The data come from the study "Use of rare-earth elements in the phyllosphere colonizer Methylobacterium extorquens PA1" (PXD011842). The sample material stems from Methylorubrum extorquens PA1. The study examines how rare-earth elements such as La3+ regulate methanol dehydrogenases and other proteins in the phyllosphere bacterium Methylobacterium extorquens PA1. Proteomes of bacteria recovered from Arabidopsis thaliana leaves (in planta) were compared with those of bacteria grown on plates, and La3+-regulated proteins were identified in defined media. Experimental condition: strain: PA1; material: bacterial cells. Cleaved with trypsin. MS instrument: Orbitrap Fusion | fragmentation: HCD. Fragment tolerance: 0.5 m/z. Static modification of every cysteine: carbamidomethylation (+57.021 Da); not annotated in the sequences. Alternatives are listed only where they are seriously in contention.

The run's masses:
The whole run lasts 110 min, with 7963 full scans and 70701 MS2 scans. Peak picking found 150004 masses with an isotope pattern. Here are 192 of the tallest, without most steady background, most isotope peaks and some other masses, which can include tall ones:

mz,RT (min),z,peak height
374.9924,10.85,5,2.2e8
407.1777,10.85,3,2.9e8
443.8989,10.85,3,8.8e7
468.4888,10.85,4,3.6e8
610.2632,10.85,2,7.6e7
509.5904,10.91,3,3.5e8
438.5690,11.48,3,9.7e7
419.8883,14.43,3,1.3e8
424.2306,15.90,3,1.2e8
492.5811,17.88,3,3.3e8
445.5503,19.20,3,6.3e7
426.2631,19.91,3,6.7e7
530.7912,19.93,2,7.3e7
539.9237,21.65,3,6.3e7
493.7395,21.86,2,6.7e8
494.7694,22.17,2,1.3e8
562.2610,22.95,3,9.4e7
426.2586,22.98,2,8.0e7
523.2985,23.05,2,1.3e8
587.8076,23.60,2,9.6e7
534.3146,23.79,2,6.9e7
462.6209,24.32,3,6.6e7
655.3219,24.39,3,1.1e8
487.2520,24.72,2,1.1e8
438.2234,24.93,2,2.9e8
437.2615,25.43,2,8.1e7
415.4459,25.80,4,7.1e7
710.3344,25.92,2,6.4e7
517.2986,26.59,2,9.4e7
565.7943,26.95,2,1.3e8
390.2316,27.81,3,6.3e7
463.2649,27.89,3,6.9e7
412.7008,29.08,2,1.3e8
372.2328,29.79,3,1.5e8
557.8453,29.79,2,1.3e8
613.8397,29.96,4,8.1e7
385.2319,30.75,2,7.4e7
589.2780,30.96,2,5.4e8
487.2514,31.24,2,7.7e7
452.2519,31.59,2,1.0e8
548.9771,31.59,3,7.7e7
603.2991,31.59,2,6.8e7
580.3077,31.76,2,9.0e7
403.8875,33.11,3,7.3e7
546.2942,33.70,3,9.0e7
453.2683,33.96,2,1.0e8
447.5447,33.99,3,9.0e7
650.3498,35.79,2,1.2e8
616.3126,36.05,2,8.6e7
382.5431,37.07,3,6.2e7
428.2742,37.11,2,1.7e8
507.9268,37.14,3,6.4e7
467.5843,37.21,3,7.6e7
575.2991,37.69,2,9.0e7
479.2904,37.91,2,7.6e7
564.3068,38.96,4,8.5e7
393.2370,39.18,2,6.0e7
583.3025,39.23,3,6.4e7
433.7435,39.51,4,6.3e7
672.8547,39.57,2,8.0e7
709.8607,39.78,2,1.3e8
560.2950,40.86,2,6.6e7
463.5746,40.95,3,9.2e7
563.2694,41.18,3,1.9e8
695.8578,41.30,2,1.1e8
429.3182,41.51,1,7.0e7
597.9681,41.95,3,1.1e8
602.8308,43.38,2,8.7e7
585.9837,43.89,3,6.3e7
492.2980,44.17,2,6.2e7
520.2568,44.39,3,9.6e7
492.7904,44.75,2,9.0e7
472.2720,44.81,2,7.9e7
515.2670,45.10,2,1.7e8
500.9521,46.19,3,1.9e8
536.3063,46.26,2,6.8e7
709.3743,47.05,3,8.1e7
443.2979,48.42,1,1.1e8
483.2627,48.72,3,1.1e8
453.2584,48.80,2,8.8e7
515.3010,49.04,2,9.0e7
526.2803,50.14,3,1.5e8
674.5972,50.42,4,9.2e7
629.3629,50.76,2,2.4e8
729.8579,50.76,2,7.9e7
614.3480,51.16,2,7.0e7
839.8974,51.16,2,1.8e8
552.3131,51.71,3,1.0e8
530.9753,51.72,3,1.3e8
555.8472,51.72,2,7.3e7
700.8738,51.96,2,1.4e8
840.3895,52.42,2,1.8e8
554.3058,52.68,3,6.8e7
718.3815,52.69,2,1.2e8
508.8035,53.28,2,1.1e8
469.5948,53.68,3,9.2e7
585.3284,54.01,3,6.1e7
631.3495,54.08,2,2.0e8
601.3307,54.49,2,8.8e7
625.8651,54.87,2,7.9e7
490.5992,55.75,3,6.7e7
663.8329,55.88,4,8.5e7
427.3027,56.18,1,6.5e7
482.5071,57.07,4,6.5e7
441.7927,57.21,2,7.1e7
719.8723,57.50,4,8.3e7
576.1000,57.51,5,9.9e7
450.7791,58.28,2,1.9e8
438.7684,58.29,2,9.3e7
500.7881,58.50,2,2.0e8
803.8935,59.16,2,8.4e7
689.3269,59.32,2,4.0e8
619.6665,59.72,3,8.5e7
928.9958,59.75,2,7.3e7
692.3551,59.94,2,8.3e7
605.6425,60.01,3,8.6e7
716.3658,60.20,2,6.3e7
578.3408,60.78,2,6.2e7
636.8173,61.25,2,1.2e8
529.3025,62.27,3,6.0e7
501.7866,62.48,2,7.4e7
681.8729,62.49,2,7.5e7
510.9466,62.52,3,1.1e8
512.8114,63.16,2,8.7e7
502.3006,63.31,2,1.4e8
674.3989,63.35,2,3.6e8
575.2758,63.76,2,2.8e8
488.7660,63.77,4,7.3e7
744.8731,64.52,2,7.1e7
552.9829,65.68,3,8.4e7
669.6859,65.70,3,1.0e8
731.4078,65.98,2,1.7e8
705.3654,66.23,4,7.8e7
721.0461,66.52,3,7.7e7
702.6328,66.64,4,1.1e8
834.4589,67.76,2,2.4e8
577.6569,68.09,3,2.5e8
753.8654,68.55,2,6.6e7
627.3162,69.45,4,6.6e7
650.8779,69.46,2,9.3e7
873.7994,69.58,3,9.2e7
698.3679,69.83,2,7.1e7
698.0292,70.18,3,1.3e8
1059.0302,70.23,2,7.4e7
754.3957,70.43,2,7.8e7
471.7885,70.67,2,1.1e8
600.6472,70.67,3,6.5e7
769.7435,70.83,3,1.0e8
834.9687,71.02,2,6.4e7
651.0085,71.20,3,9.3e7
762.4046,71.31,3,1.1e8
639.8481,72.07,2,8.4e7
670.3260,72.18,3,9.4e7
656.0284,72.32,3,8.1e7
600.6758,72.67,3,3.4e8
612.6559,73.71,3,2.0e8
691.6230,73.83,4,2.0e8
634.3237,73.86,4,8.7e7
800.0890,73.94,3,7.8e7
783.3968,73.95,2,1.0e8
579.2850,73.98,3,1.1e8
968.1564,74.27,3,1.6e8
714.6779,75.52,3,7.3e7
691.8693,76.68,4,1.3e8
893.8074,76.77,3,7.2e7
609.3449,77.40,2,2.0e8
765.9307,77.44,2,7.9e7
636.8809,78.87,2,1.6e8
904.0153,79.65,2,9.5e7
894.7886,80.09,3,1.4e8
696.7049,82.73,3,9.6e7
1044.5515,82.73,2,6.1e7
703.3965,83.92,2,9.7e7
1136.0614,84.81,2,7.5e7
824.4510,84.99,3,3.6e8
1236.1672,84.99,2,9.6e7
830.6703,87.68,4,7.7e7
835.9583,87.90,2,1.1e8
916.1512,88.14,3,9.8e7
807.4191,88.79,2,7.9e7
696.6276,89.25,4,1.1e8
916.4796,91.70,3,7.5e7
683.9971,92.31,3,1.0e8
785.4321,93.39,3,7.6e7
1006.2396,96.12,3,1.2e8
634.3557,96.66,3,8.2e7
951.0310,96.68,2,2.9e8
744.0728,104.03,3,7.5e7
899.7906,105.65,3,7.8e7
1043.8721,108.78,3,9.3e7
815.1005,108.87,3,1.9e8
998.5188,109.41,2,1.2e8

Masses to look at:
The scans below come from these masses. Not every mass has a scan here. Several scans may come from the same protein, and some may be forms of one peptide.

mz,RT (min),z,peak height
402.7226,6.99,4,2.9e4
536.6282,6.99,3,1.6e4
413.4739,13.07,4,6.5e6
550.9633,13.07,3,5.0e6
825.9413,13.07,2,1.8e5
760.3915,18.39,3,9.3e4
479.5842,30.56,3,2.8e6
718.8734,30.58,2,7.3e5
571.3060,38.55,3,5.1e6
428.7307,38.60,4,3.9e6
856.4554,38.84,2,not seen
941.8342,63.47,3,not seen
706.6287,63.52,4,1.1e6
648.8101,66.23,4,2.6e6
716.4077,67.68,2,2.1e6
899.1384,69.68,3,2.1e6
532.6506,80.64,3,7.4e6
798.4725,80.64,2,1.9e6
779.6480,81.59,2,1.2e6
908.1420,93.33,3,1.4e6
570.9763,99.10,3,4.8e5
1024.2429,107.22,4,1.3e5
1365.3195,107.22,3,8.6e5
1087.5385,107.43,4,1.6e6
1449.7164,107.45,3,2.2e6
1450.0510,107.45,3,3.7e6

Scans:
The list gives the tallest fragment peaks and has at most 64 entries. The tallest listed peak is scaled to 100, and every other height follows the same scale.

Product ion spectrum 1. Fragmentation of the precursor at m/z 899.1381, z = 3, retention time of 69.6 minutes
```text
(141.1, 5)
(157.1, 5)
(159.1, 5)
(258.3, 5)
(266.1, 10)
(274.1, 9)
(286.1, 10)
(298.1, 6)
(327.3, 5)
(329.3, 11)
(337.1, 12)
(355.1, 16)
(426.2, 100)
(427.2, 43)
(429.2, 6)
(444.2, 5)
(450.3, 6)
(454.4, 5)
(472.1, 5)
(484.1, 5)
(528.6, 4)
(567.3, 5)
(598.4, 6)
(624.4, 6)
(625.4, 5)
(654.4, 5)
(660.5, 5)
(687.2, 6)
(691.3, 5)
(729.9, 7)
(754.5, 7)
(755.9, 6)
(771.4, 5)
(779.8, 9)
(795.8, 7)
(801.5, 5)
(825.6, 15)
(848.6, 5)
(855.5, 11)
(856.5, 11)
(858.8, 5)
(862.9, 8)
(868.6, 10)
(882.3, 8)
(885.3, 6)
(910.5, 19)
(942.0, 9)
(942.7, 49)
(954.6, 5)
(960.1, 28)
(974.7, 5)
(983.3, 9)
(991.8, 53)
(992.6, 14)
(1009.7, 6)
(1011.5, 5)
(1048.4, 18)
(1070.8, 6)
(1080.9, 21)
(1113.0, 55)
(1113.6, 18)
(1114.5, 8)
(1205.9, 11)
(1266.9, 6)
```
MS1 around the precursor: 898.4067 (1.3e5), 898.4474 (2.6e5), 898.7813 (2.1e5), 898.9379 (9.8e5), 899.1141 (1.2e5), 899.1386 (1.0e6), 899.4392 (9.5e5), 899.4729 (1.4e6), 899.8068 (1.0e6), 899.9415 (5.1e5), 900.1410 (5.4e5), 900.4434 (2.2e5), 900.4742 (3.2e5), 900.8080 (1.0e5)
Matched peaks:
598.4: y4+
754.5: y6+ +GV
855.5: y7+ +T
954.6: y8+ +V
942.0: y17++
991.8: y18++ +V
1048.4: y19++ +I
1113.0: y20++ +E
1205.9: y22++ +SV
286.1: b3+ +VGE
472.1: b5+ +SV
983.3: b10+
355.1: b4-H2O+
444.2: a5+
Call: VGESVEIVGIRPTTTTTVTGVEM[Oxidation]FR
Estimated probability: 99%
Source protein: Elongation factor Tu (tuf, A0AAX3WDS1, Methylorubrum extorquens)

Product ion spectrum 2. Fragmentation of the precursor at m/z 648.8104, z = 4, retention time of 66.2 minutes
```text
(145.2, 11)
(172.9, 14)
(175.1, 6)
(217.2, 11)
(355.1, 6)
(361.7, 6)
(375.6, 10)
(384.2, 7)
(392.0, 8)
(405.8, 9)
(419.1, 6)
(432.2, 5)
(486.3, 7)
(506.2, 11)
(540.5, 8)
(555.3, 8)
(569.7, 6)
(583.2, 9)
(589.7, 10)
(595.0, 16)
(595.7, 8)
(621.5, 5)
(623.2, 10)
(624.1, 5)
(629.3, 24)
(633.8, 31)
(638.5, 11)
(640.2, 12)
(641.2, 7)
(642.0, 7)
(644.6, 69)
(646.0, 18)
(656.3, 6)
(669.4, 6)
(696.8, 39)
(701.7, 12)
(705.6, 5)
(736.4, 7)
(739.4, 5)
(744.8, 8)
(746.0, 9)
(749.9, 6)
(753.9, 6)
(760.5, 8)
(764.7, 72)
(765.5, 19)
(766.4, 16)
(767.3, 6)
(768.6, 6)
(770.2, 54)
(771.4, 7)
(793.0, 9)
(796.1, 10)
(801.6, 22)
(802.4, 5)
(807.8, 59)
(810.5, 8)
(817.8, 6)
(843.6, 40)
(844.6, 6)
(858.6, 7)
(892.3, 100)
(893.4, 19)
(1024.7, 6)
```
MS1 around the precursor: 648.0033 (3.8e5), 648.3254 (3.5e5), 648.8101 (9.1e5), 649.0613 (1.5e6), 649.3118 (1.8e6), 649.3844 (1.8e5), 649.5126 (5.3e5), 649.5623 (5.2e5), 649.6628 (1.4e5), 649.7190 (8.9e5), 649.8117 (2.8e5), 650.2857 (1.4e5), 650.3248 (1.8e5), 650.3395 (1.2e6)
Matched peaks:
175.1: y1+ +R
760.5: y5+
646.0: y9++
696.8: y10++ +T
770.2: y11++ +F
843.6: y12++ +F
892.3: y13++ +P
595.0: y13+++
764.7: y18+++
807.8: y19+++ +E
172.9: b1+ +[Carbamyl]-E
810.5: b7+
405.8: b7++
644.6: precursor-H2O++++
Call: [Carbamyl]-EEGGRHTPFFTNYRPQFYFR
Estimated probability: 85%
Also possible: something unlisted, probability 15%
Source protein: Elongation factor Tu (tuf, A0AAX3WDS1, Methylorubrum extorquens)

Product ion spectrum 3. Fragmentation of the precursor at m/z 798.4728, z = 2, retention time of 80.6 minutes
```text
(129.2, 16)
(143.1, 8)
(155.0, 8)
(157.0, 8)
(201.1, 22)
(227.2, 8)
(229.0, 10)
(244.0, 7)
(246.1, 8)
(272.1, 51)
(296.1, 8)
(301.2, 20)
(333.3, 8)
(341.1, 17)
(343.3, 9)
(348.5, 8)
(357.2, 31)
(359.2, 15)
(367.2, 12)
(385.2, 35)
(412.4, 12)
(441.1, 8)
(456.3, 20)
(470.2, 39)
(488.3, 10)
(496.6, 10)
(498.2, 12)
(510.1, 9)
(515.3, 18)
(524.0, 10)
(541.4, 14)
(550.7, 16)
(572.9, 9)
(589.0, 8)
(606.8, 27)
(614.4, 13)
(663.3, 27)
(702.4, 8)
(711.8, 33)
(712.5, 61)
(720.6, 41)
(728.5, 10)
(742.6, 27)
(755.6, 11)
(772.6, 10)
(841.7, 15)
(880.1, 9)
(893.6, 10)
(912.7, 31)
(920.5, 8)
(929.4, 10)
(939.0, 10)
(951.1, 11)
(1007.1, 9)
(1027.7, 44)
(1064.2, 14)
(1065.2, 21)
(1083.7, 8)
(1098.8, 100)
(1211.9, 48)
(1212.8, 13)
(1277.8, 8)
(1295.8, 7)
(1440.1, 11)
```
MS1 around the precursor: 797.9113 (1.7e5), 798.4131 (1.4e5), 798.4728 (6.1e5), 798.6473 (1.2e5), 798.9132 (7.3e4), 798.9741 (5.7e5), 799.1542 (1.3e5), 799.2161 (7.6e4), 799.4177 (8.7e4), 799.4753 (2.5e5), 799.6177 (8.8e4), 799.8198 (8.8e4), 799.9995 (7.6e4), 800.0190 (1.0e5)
Matched peaks:
301.2: y3+ +GPK
515.3: y5+ +TL
614.4: y6+ +V
742.6: y7+ +K
841.7: y8+ +V
912.7: y9+ +A
1027.7: y10+ +D
1098.8: y11+ +A
1211.9: y12+ +L
606.8: y12++
663.3: y13++ +I
720.6: y14++ +D
157.0: b2+ +GV
272.1: b3+ +D
385.2: b4+ +I
755.6: b8+
1295.8: b13+
227.2: y2-NH3+
412.4: y8-H2O++
367.2: b4-H2O+
1277.8: b13-H2O+
129.2: a2+ or y1-H2O+
1212.8: y12+ M+1
Call: GVDILADAVKVTLGPK
Estimated probability: 99%
Source protein: Chaperonin GroEL (groEL, A0A1S1NYT7, Methylorubrum extorquens)

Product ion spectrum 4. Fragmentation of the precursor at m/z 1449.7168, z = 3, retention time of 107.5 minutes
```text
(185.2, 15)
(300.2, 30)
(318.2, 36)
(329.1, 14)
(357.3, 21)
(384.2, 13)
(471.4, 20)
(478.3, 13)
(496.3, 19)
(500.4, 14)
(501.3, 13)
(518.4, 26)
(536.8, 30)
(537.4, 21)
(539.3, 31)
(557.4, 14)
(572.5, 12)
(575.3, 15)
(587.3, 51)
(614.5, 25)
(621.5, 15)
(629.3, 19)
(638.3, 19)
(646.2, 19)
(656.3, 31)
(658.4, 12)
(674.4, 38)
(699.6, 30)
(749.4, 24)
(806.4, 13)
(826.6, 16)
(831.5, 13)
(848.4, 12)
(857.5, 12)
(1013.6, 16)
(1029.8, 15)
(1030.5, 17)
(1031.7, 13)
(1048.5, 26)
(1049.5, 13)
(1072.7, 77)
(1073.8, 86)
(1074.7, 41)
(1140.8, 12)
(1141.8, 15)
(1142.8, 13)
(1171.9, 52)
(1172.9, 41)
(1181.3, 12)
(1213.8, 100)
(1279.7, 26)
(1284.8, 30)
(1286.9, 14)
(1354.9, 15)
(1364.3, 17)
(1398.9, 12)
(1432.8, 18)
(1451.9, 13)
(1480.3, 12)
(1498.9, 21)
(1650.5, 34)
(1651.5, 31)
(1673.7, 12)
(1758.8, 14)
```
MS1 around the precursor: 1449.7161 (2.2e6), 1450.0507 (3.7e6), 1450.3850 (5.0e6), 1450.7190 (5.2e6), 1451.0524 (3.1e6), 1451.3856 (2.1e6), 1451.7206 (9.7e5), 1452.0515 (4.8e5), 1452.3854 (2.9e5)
Matched peaks:
1072.7: y9+
536.8: y9++
1171.9: y10+ +V
1284.8: y11+ +I
699.6: y12++ +L
1650.5: y30++
318.2: b3+ +TTD
518.4: b5+ +VT
575.3: b6+ +G
1048.5: b10+
1432.8: b14+
185.2: b2-H2O+
300.2: b3-H2O+
500.4: b5-H2O+
557.4: b6-H2O+
674.4: y5+ or b7+
1049.5: b10+ M+1
1172.9: y10+ M+1
Call: TTDVTGVCTLPEGTEMVMPGDNVTMDVVLIVPVAMEEKLR
Estimated probability: 90%
Source protein: Elongation factor Tu (tuf, A0AAX3WDS1, Methylorubrum extorquens)

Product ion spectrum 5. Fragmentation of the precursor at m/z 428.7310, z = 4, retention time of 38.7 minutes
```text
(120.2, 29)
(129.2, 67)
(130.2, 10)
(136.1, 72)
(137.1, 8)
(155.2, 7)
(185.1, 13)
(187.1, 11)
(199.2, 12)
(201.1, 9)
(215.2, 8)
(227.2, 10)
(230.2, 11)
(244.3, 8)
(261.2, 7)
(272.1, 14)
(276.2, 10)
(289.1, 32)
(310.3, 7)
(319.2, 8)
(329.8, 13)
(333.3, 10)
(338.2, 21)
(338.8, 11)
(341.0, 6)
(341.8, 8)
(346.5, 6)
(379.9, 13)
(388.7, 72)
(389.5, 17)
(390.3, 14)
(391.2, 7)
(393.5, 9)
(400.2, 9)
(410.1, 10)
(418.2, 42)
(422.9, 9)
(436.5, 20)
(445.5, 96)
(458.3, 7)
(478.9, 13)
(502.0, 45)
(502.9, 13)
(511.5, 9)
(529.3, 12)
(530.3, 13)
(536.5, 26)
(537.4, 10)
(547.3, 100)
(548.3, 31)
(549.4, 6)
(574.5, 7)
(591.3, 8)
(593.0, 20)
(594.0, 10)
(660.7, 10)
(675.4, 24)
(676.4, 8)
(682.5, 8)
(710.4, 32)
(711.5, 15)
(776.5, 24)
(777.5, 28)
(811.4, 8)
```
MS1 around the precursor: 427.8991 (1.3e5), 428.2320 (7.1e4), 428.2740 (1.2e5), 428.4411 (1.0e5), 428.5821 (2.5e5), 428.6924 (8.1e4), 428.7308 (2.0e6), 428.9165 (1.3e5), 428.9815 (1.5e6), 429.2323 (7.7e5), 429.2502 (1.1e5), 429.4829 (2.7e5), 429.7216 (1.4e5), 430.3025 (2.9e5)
Matched peaks:
289.1: y3+ +GGR
418.2: y4+ +E
675.4: y6+ +KE
338.2: y6++
776.5: y7+ +T
388.7: y7++
445.5: y8++ +L
502.0: y9++ +I
276.2: b2+ +FK
710.4: b6+
215.2: y2-NH3+
458.3: b4-H2O+
319.2: a3+
529.3: b5-H2O+ or y5-H2O+
530.3: b5-NH3+ or y5-NH3+
547.3: y5+ or b5+
120.2: F immonium
136.1: Y immonium
676.4: y6+ M+1
711.5: b6+ M+1
Call: FKAEAYILTKEEGGR
Estimated probability: 99%
Source protein: Elongation factor Tu (tuf, A0AAX3WDS1, Methylorubrum extorquens)

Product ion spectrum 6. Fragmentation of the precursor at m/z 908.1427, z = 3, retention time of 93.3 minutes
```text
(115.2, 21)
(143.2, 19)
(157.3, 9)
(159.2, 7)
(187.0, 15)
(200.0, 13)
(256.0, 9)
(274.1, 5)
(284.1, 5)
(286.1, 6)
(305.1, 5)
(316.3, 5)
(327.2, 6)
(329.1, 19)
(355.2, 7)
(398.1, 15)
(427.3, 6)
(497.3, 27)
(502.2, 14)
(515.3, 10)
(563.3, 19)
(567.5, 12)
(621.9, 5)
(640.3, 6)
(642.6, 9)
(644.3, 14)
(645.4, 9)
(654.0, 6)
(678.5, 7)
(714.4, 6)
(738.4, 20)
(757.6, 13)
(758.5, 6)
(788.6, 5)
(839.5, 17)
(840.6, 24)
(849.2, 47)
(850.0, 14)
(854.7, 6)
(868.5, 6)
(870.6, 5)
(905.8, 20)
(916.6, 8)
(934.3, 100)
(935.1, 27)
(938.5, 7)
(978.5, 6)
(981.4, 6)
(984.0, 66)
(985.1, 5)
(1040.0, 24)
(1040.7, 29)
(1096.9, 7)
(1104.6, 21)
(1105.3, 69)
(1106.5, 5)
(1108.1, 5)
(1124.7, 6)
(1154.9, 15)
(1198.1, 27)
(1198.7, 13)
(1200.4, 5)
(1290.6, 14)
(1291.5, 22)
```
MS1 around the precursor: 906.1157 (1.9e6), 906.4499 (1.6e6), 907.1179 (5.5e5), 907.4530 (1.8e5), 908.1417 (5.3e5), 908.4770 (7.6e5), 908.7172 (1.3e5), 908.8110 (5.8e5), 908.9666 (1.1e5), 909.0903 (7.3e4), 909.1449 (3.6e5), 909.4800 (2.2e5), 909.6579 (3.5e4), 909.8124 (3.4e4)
Matched peaks:
738.4: y6+
839.5: y7+ +T
938.5: y8+ +V
849.2: y15++
905.8: y16++ +I
934.3: y17++ +G
1040.0: y19++ +IV
1104.6: y20++ +E
1198.1: y22++ +SV
1290.6: y24++ +GE
143.2: b1+ +[Carbamyl]-V
200.0: b2+ +G
329.1: b3+ +E
515.3: b5+ +SV
644.3: b6+ +E
757.6: b7+ +I
640.3: b12++
157.3: y1-H2O+
305.1: y2-NH3+
398.1: b4-H2O+
497.3: b5-H2O+
115.2: a1+
984.0: y18++ or b19-H2O++
758.5: b7+ M+1
Call: [Carbamyl]-VGESVEIVGIRPTTTTTVTGVEMFR
Estimated probability: 85%
Also possible: something unlisted, probability 15%
Source protein: Elongation factor Tu (tuf, A0AAX3WDS1, Methylorubrum extorquens)

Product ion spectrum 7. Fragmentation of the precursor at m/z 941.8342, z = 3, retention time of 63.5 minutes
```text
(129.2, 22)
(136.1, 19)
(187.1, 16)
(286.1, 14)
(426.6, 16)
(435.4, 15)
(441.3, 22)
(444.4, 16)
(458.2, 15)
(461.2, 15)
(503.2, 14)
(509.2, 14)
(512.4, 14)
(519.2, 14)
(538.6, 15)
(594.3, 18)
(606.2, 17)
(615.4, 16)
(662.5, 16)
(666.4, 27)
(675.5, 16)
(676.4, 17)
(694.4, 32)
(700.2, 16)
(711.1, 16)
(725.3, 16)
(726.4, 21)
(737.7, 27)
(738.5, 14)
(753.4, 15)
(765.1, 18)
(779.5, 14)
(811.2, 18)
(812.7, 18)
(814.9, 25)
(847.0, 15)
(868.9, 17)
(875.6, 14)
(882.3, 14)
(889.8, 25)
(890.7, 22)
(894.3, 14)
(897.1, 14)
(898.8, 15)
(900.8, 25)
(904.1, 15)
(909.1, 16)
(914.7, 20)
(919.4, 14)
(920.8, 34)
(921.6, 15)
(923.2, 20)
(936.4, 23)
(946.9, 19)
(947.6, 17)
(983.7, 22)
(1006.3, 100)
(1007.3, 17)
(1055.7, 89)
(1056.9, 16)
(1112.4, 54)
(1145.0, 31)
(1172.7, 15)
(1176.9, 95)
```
Relative to scan 1, this peptide measures about 128.09 Da heavier. The peaks in common include that scan's b3+. Moved by the same mass, divided by the ion's charge: scan 1's y4+ to 726.4 (y5+ here), y17++ to 1006.3 (y18++ here), y18++ to 1055.7 (y19++ here), y19++ to 1112.4 (y20++ here), y20++ to 1176.9 (y21++ here).
Matched peaks:
726.4: y5+
1006.3: y18++
1055.7: y19++ +V
1112.4: y20++ +I
1176.9: y21++ +E
847.0: y23+++ +SV
909.1: y25+++ +GE
286.1: b3+ +VGE
711.1: b14-H2O++
129.2: a2+ or y1-H2O+
920.8: y16++ or b18++
983.7: y8+ or b10+
Call: VGESVEIVGIRPTTTTTVTGVEM[Oxidation]FRK
Estimated probability: 90%
Source protein: Elongation factor Tu (tuf, A0AAX3WDS1, Methylorubrum extorquens)

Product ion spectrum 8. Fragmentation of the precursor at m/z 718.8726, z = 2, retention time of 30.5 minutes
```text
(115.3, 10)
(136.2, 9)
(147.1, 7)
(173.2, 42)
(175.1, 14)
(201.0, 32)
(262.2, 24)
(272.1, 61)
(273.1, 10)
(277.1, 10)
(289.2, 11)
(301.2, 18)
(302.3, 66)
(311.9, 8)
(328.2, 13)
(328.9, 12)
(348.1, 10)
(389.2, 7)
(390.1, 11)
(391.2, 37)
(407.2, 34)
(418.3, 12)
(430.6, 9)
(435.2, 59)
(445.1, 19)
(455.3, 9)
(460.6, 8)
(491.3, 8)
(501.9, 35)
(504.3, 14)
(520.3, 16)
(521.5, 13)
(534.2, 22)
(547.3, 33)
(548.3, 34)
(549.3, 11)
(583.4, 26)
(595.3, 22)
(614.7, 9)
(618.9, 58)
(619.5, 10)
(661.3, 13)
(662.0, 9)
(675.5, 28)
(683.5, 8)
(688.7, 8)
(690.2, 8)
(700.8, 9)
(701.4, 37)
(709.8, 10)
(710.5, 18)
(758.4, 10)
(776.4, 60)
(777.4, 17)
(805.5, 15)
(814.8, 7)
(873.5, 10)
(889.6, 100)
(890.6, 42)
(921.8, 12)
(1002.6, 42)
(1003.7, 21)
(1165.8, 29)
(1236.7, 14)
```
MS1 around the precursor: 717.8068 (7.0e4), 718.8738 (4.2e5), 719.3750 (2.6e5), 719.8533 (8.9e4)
Against scan 5, the neutral mass is about 275.16 Da lighter. Recurring here: scan 5's y3+, y4+, y6+, y7+, y7++ and y9++. Moved by the same mass: that scan's b6+ to 435.2 (b4+ here).
Matched peaks:
175.1: y1+ +R
289.2: y3+ +GG
418.3: y4+ +E
547.3: y5+ +E
675.5: y6+ +K
776.4: y7+ +T
389.2: y7++
889.6: y8+ +L
1002.6: y9+ +I
501.9: y9++
1165.8: y10+ +Y
583.4: y10++
1236.7: y11+ +A
618.9: y11++
683.5: y12++ +E
272.1: b3+ +AEA
435.2: b4+ +Y
548.3: b5+ +I
661.3: b6+ +L
758.4: y7-H2O+
873.5: b8-NH3+
173.2: a2+
520.3: a5+
709.8: precursor-H2O++
136.2: Y immonium
549.3: b5+ M+1
777.4: y7+ M+1
1003.7: y9+ M+1
Call: AEAYILTKEEGGR
Estimated probability: 99%
Source protein: Elongation factor Tu (tuf, A0AAX3WDS1, Methylorubrum extorquens)

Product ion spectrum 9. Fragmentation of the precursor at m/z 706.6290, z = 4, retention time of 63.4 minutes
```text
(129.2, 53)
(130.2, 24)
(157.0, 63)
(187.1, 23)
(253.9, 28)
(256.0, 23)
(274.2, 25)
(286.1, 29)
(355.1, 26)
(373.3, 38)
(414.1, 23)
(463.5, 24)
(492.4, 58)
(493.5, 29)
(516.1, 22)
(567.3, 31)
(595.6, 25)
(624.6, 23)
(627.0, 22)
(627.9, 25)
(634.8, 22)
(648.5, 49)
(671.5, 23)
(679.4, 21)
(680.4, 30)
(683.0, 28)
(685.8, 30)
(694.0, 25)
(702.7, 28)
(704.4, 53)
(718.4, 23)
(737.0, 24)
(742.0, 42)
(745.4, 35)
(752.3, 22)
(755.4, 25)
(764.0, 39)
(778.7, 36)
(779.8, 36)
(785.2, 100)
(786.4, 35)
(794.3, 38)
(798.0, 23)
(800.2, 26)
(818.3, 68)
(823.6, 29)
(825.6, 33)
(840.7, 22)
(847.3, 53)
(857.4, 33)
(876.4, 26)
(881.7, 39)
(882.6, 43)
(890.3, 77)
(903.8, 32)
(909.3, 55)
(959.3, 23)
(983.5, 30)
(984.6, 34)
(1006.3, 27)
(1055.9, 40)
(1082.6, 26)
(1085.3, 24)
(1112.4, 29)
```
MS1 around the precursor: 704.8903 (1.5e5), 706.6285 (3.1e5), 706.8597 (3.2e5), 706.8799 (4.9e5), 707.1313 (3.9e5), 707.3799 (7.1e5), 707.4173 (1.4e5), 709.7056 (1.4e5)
The same neutral mass as scan 7, at another charge and at about the same time. Recurring here: that scan's b3+, y18++, y19++, y20++ and y23+++.
Matched peaks:
825.6: y6+
882.6: y7+ +G
983.5: y8+ +T
1082.6: y9+ +V
794.3: y14++
1006.3: y18++
671.5: y18+++
1055.9: y19++ +V
704.4: y19+++
1112.4: y20++ +I
742.0: y20+++
785.2: y21+++ +E
818.3: y22+++ +V
847.3: y23+++ +S
890.3: y24+++ +E
286.1: b3+ +VGE
373.3: b4+ +S
129.2: a2+ or y1-H2O+
492.4: y8++ or b10++
Call: VGESVEIVGIRPTTTTTVTGVEM[Oxidation]FRK
Estimated probability: 99%
Source protein: Elongation factor Tu (tuf, A0AAX3WDS1, Methylorubrum extorquens)

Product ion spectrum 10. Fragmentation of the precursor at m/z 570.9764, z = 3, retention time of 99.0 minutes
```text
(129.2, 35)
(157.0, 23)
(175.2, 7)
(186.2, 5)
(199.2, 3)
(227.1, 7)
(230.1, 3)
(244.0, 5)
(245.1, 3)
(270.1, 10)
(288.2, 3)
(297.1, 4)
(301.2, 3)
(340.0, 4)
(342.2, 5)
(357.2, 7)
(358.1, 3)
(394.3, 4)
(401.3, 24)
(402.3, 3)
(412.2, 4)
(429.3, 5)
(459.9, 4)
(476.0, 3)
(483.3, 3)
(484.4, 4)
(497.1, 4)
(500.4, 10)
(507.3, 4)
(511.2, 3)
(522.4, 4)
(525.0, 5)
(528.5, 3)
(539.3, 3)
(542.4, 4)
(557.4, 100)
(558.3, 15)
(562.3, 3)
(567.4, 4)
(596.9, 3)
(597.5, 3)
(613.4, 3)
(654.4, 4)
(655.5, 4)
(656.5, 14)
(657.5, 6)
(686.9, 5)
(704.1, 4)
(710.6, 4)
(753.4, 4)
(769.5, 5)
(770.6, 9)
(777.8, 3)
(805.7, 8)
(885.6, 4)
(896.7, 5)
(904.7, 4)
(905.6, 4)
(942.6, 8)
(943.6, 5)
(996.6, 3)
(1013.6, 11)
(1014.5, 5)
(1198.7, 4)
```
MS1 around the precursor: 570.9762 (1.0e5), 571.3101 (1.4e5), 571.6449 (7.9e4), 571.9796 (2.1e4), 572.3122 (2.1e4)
Matched peaks:
175.2: y1+ +R
288.2: y2+ +L
401.3: y3+ +L
500.4: y4+ +V
557.4: y5+ +G
656.5: y6+ +V
770.6: y7+ +N
885.6: y8+ +D
942.6: y9+ +G
1013.6: y10+ +A
507.3: y10++
1198.7: y12+ +GQ
157.0: b1+ +[Carbamyl]-L
483.3: y4-NH3+
996.6: y10-NH3+
129.2: a1+
357.2: a3+
542.4: a5+
402.3: y3+ M+1
558.3: y5+ M+1
657.5: y6+ M+1
943.6: y9+ M+1
1014.5: y10+ M+1
Call: [Carbamyl]-LLDQGQAGDNVGVLLR
Estimated probability: 80%
Also possible: something unlisted, probability 20%
Source protein: Elongation factor Tu (tuf, A0AAX3WDS1, Methylorubrum extorquens), if the peptide is right

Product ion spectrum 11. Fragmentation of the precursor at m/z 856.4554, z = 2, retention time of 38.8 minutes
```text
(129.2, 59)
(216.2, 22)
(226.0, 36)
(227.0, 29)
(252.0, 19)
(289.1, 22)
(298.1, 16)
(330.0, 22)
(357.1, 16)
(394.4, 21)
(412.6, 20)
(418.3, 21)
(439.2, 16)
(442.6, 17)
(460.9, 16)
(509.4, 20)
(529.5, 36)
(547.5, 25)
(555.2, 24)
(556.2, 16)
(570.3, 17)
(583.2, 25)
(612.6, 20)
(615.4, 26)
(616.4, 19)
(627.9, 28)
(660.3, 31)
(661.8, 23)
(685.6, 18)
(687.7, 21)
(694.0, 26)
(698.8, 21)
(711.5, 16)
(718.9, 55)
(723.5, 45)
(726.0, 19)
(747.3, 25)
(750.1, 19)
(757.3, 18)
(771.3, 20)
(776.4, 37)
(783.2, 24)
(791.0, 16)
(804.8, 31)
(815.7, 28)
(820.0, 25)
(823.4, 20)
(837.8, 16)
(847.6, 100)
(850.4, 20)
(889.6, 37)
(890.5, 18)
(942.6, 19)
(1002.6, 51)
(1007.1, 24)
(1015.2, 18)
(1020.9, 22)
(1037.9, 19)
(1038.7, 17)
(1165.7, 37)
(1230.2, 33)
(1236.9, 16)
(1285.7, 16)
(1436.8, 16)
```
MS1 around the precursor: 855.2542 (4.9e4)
Same neutral mass as scan 5, in a different charge state and at about the same time. Shared peaks include that scan's y3+, y4+ and y7+.
Matched peaks:
289.1: y3+ +GGR
418.3: y4+ +E
776.4: y7+ +TKE
889.6: y8+ +L
1002.6: y9+ +I
1165.7: y10+ +Y
1436.8: y13+ +AEA
718.9: y13++
783.2: y14++ +K
823.4: b7+
547.5: b5+ or y5+
847.6: precursor-H2O++
890.5: y8+ M+1
Call: FKAEAYILTKEEGGR
Estimated probability: 99%
Source protein: Elongation factor Tu (tuf, A0AAX3WDS1, Methylorubrum extorquens)

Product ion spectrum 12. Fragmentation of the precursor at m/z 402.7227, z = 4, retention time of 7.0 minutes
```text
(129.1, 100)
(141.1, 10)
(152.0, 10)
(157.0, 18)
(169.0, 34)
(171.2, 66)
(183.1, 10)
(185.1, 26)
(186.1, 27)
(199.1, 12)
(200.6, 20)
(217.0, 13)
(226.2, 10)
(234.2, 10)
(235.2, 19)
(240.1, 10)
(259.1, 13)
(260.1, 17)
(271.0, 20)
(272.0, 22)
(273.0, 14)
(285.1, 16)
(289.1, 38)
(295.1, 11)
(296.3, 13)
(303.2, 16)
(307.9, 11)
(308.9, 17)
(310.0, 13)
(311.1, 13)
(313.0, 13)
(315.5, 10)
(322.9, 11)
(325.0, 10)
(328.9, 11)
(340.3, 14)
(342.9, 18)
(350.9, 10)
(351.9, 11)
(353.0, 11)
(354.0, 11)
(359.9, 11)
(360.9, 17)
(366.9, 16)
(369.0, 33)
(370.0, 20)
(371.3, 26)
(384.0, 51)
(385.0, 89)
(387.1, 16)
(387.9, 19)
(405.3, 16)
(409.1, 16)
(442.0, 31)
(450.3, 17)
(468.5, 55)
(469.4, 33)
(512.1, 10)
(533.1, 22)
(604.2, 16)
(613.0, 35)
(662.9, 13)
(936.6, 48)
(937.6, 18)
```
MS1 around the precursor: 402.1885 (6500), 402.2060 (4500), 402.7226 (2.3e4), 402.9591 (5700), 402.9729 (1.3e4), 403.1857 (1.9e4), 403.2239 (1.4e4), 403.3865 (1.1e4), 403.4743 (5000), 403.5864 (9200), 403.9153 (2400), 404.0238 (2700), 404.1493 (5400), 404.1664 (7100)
Matched peaks:
234.2: y2+ +SK
371.3: y3+ +H
468.5: y4+ +P
936.6: y9+
533.1: y10++ +K
613.0: y11++ +C
442.0: y12+++ +V
186.1: b2+ +GQ
285.1: b3+ +V
384.0: b4+ +V
385.0: b7++ +CKP
129.1: y1-H2O+
450.3: y4-H2O+
169.0: b2-NH3+
937.6: y9+ M+1
Call: GQVVCKPGSVKPHSK
Estimated probability: 99%
Source protein: Elongation factor Tu (tuf, A0AAX3WDS1, Methylorubrum extorquens)

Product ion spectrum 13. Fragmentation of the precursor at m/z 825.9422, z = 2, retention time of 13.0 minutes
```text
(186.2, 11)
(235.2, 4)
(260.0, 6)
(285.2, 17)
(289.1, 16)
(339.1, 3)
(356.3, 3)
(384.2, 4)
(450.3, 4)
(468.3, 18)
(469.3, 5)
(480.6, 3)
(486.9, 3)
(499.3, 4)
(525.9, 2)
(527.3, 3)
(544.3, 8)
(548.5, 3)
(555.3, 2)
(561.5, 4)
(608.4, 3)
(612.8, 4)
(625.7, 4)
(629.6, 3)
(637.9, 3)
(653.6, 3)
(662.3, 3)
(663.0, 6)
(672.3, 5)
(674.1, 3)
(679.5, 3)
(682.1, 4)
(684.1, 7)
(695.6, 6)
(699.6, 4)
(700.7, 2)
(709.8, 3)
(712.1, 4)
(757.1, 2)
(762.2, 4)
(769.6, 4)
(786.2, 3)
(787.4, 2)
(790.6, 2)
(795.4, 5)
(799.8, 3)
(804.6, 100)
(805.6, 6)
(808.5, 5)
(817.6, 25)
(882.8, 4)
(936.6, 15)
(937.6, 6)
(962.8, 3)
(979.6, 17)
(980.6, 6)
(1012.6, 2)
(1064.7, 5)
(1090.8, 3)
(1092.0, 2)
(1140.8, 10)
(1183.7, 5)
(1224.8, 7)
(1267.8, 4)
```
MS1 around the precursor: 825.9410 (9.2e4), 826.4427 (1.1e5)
Against scan 12, the neutral mass is about 43.01 Da heavier. Shared peaks include that scan's b2+, b3+, b4+ and y4+. Shifted by that mass: scan 12's y9+ to 979.6.
Matched peaks:
468.3: y4+
979.6: y9+
1267.8: y11+ +CK
186.2: b2+ +GQ
285.2: b3+ +V
384.2: b4+ +V
544.3: b5+ +C
672.3: b6+ +K
769.6: b7+ +P
1012.6: b10+ +GSV
1183.7: b11+ +K[Carbamyl]
450.3: y4-H2O+
527.3: b5-NH3+
356.3: a4+
469.3: y4+ M+1
980.6: y9+ M+1
Call: GQVVCKPGSVK[Carbamyl]PHSK
Estimated probability: 90%
Source protein: Elongation factor Tu (tuf, A0AAX3WDS1, Methylorubrum extorquens)

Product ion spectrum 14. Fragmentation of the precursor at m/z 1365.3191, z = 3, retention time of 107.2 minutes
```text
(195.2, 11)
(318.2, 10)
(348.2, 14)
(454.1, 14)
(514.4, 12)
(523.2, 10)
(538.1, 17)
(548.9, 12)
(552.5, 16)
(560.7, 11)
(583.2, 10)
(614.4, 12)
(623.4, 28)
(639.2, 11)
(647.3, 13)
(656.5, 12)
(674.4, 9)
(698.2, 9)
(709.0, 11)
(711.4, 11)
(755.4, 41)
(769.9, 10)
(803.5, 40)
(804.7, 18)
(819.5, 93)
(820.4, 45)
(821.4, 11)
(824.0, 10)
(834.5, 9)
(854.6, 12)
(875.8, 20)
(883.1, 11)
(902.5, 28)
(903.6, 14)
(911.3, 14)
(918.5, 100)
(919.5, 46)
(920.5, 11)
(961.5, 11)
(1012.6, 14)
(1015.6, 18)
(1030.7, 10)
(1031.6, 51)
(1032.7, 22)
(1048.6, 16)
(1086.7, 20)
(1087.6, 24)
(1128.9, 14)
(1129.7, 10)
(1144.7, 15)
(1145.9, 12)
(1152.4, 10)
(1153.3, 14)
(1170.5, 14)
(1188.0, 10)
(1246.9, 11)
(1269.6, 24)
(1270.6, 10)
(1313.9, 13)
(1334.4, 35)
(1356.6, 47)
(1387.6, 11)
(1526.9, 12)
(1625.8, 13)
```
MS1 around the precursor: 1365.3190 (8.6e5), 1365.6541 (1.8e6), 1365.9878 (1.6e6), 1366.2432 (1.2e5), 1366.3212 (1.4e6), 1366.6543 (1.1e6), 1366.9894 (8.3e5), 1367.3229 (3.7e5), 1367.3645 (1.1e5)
Compared with scan 4, this peptide measures about 253.19 Da lighter. Shared peaks include that scan's b3+ and b10+. Shifted by that mass: scan 4's y9+ to 819.5 (y7+ here), y10+ to 918.5 (y8+ here), y11+ to 1031.6 (y9+ here).
Matched peaks:
623.4: y5+
819.5: y7+ +PV
918.5: y8+ +V
1031.6: y9+ +I
1144.7: y10+ +L
1086.7: y20++
1152.4: y21++ +M
318.2: b3+ +TTD
674.4: b7+
834.5: b8+ +C
1048.6: b10+ +TL
1087.6: b21-H2O++
820.4: y7+ M+1
919.5: y8+ M+1
1032.7: y9+ M+1
Call: TTDVTGVCTLPEGTEMVMPGDNVTMDVVLIVPVAM[Oxidation]EEK
Estimated probability: 90%
Source protein: Elongation factor Tu (tuf, A0AAX3WDS1, Methylorubrum extorquens)

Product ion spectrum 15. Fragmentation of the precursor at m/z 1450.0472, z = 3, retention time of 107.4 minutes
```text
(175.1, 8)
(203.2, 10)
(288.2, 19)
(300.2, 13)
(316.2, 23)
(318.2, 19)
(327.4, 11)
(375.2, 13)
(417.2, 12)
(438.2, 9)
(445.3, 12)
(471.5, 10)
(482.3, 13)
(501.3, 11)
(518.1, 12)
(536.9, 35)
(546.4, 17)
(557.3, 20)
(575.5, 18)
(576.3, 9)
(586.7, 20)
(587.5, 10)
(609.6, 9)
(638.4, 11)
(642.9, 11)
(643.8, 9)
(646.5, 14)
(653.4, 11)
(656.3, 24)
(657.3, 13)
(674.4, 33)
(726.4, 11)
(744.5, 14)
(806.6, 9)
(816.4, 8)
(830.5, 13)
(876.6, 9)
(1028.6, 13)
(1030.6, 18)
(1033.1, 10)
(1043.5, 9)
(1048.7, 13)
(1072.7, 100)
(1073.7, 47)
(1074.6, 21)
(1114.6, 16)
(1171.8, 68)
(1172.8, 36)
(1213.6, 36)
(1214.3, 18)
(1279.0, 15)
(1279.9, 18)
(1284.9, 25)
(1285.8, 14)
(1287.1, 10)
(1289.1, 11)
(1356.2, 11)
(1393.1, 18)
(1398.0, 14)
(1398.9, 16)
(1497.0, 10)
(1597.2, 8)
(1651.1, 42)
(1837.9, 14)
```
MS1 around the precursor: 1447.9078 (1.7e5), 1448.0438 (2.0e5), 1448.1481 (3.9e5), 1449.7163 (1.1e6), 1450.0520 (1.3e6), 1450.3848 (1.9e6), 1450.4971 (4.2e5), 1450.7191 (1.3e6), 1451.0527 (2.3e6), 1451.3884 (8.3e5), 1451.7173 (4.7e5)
Against scan 4, the neutral mass is about 0.99 Da heavier. Shared peaks include that scan's b3+, b6+, b10+, y9+, y9++, y10+ and y11+.
Matched peaks:
876.6: y7+
1072.7: y9+ +PV
536.9: y9++
1171.8: y10+ +V
586.7: y10++
1284.9: y11+ +I
642.9: y11++
1398.0: y12+ +L
1497.0: y13+ +V
1213.6: y22++
1651.1: y30++
203.2: b2+ +TT
318.2: b3+ +D
417.2: b4+ +V
575.5: b6+ +TG
1048.7: b10+
300.2: b3-H2O+
557.3: b6-H2O+
816.4: b8-H2O+
288.2: y2+ or b6++
674.4: b7+ or y5+
1837.9: b35++ or y33++
1073.7: y9+ M+1
1172.8: y10+ M+1
1285.8: y11+ M+1
Call: TTDVTGVCTLPEGTEMVMPGDN[Deamidated]VTMDVVLIVPVAMEEKLR
Estimated probability: 60%
Also possible: something unlisted, probability 40%
Source protein: Elongation factor Tu (tuf, A0AAX3WDS1, Methylorubrum extorquens), if the peptide is right

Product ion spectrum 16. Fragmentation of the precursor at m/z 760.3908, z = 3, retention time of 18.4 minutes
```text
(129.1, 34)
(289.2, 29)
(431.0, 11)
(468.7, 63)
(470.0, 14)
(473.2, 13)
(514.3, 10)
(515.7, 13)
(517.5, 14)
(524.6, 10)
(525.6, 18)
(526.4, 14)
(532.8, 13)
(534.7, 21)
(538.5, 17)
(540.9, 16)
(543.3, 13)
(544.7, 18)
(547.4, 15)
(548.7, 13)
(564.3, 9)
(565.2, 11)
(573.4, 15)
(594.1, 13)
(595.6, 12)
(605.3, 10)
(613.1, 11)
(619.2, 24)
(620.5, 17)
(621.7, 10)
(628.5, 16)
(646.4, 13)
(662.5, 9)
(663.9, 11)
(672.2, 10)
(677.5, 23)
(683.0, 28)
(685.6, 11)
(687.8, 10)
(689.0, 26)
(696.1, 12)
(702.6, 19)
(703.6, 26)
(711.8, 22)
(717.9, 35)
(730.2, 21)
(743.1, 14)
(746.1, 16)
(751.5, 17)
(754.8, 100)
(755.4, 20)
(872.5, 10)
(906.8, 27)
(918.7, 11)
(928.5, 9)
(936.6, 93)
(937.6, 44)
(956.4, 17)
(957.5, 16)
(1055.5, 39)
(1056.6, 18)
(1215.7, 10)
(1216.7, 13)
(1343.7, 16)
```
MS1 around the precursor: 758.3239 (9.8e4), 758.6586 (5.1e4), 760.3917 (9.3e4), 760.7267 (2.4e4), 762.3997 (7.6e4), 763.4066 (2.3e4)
Matched peaks: none
Call: no reliable match

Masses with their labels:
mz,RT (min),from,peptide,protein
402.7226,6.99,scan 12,GQVVCKPGSVKPHSK,tuf
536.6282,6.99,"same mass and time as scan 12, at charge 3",GQVVCKPGSVKPHSK,tuf
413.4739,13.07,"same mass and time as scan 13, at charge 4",GQVVCKPGSVK[Carbamyl]PHSK,tuf
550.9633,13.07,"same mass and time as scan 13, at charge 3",GQVVCKPGSVK[Carbamyl]PHSK,tuf
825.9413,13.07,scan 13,GQVVCKPGSVK[Carbamyl]PHSK,tuf
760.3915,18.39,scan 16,unknown,-
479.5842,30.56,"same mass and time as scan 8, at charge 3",AEAYILTKEEGGR,tuf
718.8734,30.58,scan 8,AEAYILTKEEGGR,tuf
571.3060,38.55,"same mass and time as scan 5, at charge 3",FKAEAYILTKEEGGR,tuf
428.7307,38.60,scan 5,FKAEAYILTKEEGGR,tuf
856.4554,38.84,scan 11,FKAEAYILTKEEGGR,tuf
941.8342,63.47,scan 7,VGESVEIVGIRPTTTTTVTGVEM[Oxidation]FRK,tuf
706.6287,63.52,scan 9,VGESVEIVGIRPTTTTTVTGVEM[Oxidation]FRK,tuf
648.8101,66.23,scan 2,[Carbamyl]-EEGGRHTPFFTNYRPQFYFR,tuf
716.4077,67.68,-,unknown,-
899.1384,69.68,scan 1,VGESVEIVGIRPTTTTTVTGVEM[Oxidation]FR,tuf
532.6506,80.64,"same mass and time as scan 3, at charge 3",GVDILADAVKVTLGPK,groEL
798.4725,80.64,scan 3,GVDILADAVKVTLGPK,groEL
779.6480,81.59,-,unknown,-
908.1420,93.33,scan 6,[Carbamyl]-VGESVEIVGIRPTTTTTVTGVEMFR,tuf
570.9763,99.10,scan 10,[Carbamyl]-LLDQGQAGDNVGVLLR (uncertain),"tuf, if the peptide is right"
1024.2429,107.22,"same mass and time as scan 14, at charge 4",TTDVTGVCTLPEGTEMVMPGDNVTMDVVLIVPVAM[Oxidation]EEK,tuf
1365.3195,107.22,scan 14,TTDVTGVCTLPEGTEMVMPGDNVTMDVVLIVPVAM[Oxidation]EEK,tuf
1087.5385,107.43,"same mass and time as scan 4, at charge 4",TTDVTGVCTLPEGTEMVMPGDNVTMDVVLIVPVAMEEKLR,tuf
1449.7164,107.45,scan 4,TTDVTGVCTLPEGTEMVMPGDNVTMDVVLIVPVAMEEKLR,tuf
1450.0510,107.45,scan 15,TTDVTGVCTLPEGTEMVMPGDN[Deamidated]VTMDVVLIVPVAMEEKLR (uncertain),"tuf, if the peptide is right"

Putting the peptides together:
- Scans 1, 2, 4, 5, 6, 7, 8, 9, 11, 12, 13 and 14: 8 peptides of Elongation factor Tu (tuf, A0AAX3WDS1, Methylorubrum extorquens). These scans cover residues 241-266 and 292-376 of its 396 residues. Scans 10 and 15 may belong here too.